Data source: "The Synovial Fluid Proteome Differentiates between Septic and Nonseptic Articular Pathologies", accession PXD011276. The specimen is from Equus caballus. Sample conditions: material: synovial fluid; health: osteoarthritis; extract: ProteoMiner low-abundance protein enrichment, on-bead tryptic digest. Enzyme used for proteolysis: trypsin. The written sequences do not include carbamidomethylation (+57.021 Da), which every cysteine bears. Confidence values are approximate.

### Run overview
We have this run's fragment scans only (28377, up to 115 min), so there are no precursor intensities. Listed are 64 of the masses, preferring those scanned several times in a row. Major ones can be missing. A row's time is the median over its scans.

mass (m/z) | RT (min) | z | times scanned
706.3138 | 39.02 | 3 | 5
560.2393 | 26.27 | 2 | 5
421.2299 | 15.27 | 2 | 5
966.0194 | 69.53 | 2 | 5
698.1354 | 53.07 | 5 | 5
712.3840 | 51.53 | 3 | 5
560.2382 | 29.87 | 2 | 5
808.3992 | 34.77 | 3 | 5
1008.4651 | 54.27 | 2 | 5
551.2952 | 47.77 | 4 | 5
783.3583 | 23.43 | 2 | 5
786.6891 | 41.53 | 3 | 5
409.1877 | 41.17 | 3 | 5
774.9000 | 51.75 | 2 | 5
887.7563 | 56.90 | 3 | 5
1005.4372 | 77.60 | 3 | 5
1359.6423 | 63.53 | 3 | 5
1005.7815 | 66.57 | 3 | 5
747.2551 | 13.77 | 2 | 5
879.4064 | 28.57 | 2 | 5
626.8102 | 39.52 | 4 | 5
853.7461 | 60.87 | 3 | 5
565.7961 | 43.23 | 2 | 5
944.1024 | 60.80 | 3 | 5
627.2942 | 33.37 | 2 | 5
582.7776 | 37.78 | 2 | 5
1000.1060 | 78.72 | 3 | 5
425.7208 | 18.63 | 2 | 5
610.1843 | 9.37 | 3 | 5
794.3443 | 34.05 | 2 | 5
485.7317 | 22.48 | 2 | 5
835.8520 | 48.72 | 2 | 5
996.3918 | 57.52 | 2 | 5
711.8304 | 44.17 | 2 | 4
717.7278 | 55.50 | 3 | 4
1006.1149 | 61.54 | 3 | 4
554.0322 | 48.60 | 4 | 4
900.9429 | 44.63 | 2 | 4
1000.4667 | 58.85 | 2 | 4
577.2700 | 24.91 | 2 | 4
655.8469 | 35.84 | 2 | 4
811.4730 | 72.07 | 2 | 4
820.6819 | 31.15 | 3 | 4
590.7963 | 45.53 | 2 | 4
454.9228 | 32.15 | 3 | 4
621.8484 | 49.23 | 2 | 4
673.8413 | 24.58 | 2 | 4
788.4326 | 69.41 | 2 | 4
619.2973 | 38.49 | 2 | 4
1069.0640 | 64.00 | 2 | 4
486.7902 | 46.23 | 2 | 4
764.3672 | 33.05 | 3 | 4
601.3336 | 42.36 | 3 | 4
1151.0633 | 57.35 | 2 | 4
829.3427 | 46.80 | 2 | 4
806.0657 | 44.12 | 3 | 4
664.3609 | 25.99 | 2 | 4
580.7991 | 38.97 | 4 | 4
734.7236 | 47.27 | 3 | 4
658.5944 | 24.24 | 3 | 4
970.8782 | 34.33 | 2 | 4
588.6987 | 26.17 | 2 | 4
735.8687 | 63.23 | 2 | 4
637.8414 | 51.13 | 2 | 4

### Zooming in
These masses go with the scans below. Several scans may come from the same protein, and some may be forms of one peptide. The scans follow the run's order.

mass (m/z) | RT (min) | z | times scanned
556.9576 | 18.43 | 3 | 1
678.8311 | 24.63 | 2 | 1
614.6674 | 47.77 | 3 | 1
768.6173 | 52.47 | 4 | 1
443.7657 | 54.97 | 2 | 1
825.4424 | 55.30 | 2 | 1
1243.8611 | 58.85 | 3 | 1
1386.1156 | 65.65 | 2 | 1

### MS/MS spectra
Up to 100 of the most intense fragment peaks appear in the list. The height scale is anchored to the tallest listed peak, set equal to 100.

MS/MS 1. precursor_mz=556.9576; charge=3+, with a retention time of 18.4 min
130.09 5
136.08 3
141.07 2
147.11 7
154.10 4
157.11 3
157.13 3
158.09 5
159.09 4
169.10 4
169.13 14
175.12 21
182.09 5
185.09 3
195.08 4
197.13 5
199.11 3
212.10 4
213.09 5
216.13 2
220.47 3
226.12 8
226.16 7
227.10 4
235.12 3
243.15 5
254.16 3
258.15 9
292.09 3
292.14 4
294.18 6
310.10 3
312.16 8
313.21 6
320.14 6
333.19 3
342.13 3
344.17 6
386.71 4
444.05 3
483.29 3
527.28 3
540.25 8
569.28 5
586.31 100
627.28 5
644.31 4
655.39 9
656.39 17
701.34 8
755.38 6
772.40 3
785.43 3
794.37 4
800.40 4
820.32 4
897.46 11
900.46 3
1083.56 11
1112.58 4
Peak labels: 157.11 (b2++) | 158.09 (y1-NH3) | 159.09 (imm(W)) | 169.13 (int PV-CO) | 175.12 (y1) | 185.09 (int DP-CO) | 197.13 (int PV) | 213.09 (int DP) | 216.13 (int SK) | 226.12 (int PQ) | 226.16 (int KP) | 312.16 (int PVD) | 313.21 (b2) | 344.17 (y2-NH3) | 386.71 (b6++) | 540.25 (b4-NH3) | 569.28 (y4-NH3) | 586.31 (y4) | 627.28 (b5-NH3) | 644.31 (b5) | 701.34 (y5) | 755.38 (b6-NH3) | 772.40 (b6) | 800.40 (y6) | 897.46 (y7) | 1083.56 (b9) | 1112.58 (y9)
Matches:
  RREDSKPVDPQWR [secure, 99%]
From: Serpin family D member 1 (SERPIND1, F7BM31)

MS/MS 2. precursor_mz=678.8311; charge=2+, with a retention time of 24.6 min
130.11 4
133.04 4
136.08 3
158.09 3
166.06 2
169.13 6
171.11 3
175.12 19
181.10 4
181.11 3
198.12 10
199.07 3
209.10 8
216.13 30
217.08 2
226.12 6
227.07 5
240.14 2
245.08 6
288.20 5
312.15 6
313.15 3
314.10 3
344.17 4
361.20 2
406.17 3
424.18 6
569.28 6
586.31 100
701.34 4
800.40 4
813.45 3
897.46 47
Against scan 1, this peptide measures about 312.20 Da lighter. Shared peaks include that scan's y1, y4, y5, y6 and y7.
Peak labels: 158.09 (y1-NH3) | 175.12 (y1) | 198.12 (int PQ-CO) | 216.13 (int SK) | 217.08 (a2) | 226.12 (int PQ) | 227.07 (b2-H2O) | 245.08 (b2) | 312.15 (int PVD) | 314.10 (b3-H2O) | 344.17 (y2-NH3) | 361.20 (y2) | 569.28 (y4-NH3) | 586.31 (y4) | 701.34 (y5) | 800.40 (y6) | 897.46 (y7)
Matches:
  EDSKPVDPQWR [secure, 99%]
From: Serpin family D member 1 (SERPIND1, F7BM31)

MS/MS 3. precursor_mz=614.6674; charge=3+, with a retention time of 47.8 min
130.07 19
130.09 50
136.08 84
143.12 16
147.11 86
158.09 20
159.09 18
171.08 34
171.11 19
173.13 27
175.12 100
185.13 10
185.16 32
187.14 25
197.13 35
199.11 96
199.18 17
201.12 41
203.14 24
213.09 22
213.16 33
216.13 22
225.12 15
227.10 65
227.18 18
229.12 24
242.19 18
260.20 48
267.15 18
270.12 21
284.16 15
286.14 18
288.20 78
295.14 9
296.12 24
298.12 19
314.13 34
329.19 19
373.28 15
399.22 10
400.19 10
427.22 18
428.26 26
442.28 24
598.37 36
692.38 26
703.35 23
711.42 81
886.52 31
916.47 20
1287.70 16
Peak labels: 130.09 (y1-NH3) | 147.11 (y1) | 187.14 (y3++) | 199.11 (a2) | 227.10 (b2) | 242.19 (y2-H2O) | 260.20 (y2) | 286.14 (a3) | 296.12 (b3-H2O) | 314.13 (b3) | 373.28 (y3) | 399.22 (a4) | 427.22 (b4) | 886.52 (y8) | 1287.70 (y12)
Matches:
  PESLQGESKGDILDILK [secure, 99%]
From: Serpin family G member 1 (SERPING1, F7CZW9)

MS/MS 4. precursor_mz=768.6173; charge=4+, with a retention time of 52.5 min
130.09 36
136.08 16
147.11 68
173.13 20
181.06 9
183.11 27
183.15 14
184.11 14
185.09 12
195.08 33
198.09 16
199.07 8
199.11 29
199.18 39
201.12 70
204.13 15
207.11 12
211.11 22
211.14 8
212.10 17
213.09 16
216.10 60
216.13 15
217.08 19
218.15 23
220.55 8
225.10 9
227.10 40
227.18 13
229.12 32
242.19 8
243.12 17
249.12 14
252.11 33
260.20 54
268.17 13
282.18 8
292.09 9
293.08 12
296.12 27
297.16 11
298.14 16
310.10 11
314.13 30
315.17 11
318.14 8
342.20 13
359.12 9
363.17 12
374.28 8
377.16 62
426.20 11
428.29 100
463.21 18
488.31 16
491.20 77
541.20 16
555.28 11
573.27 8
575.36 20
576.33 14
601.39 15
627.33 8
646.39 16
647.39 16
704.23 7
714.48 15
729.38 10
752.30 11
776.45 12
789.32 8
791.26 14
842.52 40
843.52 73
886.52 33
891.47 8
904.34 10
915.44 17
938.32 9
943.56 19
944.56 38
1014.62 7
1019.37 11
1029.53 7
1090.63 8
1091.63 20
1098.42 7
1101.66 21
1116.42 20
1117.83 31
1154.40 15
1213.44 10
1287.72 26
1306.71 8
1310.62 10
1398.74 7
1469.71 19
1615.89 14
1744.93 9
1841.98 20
Relative to scan 3, the neutral mass is about 1229.46 Da heavier. Shared peaks include scan 3's y1, y2, y8 and y12.
Peak labels: 130.09 (y1-NH3) | 147.11 (y1) | 184.11 (a2) | 195.08 (b2-NH3) | 212.10 (b2) | 242.19 (y2-H2O) | 260.20 (y2) | 296.12 (int TDP-H2O) | 310.10 (b3-NH3) | 314.13 (int TDP) | 342.20 (int DIL) | 488.31 (y4) | 555.28 (int PESLQ) | 601.39 (y5) | 714.48 (y6) | 886.52 (y8) | 1014.62 (y9) | 1029.53 (y19++) | 1098.42 (b10-NH3) | 1101.66 (y10) | 1213.44 (b11-NH3) | 1287.72 (y12) | 1398.74 (y13-NH3) | 1615.89 (y15) | 1744.93 (y16) | 1841.98 (y17)
Matches:
  NPDDSNHSFTDPESLQGESKGDILDILK [secure, 99%]
From: Serpin family G member 1 (SERPING1, F7CZW9)

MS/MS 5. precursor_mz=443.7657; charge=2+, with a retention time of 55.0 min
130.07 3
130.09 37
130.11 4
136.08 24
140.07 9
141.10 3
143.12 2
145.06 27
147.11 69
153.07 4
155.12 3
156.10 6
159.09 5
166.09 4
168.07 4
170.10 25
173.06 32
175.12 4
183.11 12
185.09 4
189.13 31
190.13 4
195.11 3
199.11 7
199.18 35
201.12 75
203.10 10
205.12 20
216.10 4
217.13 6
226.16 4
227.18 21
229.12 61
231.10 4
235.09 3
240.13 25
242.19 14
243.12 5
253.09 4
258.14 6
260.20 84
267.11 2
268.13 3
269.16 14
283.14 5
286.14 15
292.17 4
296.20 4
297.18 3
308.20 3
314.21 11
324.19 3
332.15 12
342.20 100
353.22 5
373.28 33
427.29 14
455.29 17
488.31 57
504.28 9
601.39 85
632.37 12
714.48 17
Against scan 3, the neutral mass is about 955.46 Da lighter. The peaks in common include scan 3's y1, y2 and y3.
Peak labels: 130.09 (y1-NH3) | 145.06 (a2) | 147.11 (y1) | 173.06 (b2) | 199.18 (int IL-CO) | 201.12 (int DI-CO) | 227.18 (int IL) | 229.12 (int DI) | 242.19 (y2-H2O) | 258.14 (a3) | 260.20 (y2) | 268.13 (b3-H2O) | 286.14 (b3) | 342.20 (int DIL) | 373.28 (y3) | 455.29 (int ILDI) | 488.31 (y4) | 601.39 (y5) | 714.48 (y6)
Matches:
  GDILDILK [secure, 99%]
From: Serpin family G member 1 (SERPING1, F7CZW9)

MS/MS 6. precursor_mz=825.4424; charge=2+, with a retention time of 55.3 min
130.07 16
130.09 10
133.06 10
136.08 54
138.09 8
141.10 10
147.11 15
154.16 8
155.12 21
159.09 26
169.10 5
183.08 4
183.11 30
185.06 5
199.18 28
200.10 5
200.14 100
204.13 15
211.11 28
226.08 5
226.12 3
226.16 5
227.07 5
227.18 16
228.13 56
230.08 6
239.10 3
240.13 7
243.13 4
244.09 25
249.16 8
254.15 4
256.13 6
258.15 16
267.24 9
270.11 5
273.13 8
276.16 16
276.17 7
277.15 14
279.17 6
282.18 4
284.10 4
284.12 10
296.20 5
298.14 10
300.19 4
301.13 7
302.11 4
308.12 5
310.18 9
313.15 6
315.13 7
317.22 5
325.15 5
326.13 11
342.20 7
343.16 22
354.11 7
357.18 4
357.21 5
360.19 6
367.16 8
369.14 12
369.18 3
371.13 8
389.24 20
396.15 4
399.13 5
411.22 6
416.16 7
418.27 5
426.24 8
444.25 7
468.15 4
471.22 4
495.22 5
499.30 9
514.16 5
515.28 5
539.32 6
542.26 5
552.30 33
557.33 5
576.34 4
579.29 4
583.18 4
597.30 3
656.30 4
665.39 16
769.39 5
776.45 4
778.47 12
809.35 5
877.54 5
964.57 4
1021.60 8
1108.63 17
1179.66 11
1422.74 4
Peak labels: 130.09 (y1-NH3) | 136.08 (imm(Y)) | 147.11 (y1) | 199.18 (int LL-CO) | 200.10 (int QA) | 200.14 (a2) | 211.11 (b2-NH3) | 227.18 (int LL) | 228.13 (b2) | 243.13 (int LE) | 244.09 (int DQ) | 249.16 (int LY-CO) | 258.15 (y2-H2O) | 276.16 (y2) | 277.15 (int LY) | 282.18 (int SVL-H2O) | 300.19 (int SVL) | 315.13 (int DQA) | 325.15 (b3-H2O) | 326.13 (b3-NH3) | 343.16 (b3) | 357.18 (int LDQ) | 357.21 (int GSVL) | 389.24 (y3) | 471.22 (b4) | 542.26 (b5) | 552.30 (y4) | 665.39 (y5) | 778.47 (y6) | 877.54 (y7) | 964.57 (y8) | 1021.60 (y9) | 1108.63 (y10) | 1179.66 (y11) | 1422.74 (y13)
Matches:
  NLDQASGSVLLYLEK [secure, 99%]
From: Adiponectin D (ADID, A0A9R1SF53)

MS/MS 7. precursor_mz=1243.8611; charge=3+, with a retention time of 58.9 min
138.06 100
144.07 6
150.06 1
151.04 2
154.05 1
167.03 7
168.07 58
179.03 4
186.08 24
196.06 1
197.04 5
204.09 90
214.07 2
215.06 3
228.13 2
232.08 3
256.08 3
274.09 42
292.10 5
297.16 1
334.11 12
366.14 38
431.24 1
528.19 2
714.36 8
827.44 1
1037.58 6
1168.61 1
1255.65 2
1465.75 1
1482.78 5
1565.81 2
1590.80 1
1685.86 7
Peak labels: 138.06 (HexNAc fragment oxonium) | 144.07 (HexNAc fragment oxonium) | 168.07 (HexNAc-2H2O oxonium) | 186.08 (HexNAc-H2O oxonium) | 204.09 (HexNAc oxonium) | 228.13 (b2) | 274.09 (NeuAc-H2O oxonium) | 292.10 (NeuAc oxonium) | 297.16 (b3-H2O) | 366.14 (HexHexNAc oxonium) | 431.24 (y3) | 528.19 (Hex2HexNAc oxonium) | 714.36 (y6) | 827.44 (y7) | 1037.58 (y9) | 1168.61 (y10) | 1255.65 (y11) | 1482.78 (Y0) | 1685.86 (Y1)
Matches:
  N[+2245.7990]LSMPLLPADFHK at M+1 [probable, 90%]
From: Serpin family D member 1 (SERPIND1, F7BM31)

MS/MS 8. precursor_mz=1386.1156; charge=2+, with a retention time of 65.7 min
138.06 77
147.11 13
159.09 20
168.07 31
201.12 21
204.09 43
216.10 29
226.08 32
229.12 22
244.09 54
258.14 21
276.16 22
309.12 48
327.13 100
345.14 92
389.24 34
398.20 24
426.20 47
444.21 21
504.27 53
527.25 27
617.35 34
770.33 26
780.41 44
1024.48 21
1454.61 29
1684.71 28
Peak labels: 147.11 (y1) | 159.09 (imm(W)) | 201.12 (int TV) | 216.10 (a2) | 226.08 (b2-H2O) | 229.12 (int LD) | 244.09 (b2) | 258.14 (y2-H2O) | 276.16 (y2) | 327.13 (b3-H2O) | 345.14 (b3) | 389.24 (y3) | 426.20 (b4-H2O) | 444.21 (b4) | 504.27 (y4) | 527.25 (b5-H2O) | 617.35 (y5) | 770.33 (b7-H2O) | 780.41 (y6) | 1024.48 (y8) | 1454.61 (y12) | 1684.71 (y14)
Matches:
  ENTVTNEWITEGEEDEDYLDLEK [probable, 90%]
From: Serpin family D member 1 (SERPIND1, F7BM31)

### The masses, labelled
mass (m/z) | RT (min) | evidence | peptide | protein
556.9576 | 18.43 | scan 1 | RREDSKPVDPQWR | SERPIND1
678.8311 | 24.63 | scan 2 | EDSKPVDPQWR | SERPIND1
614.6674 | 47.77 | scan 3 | PESLQGESKGDILDILK | SERPING1
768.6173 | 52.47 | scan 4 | NPDDSNHSFTDPESLQGESKGDILDILK | SERPING1
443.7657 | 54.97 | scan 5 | GDILDILK | SERPING1
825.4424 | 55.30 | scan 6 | NLDQASGSVLLYLEK | ADID
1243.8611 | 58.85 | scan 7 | N[+2245.7990]LSMPLLPADFHK at M+1 | SERPIND1
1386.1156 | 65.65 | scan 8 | ENTVTNEWITEGEEDEDYLDLEK | SERPIND1

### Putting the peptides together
- Scans 1, 2, 7 and 8: 4 peptides of Serpin family D member 1 (SERPIND1, F7BM31). These scans cover residues 30-42 and 48-83 of its 496 residues.
- Scans 3, 4 and 5: 3 peptides of Serpin family G member 1 (SERPING1, F7CZW9). These scans cover residues 116-143 of its 568 residues.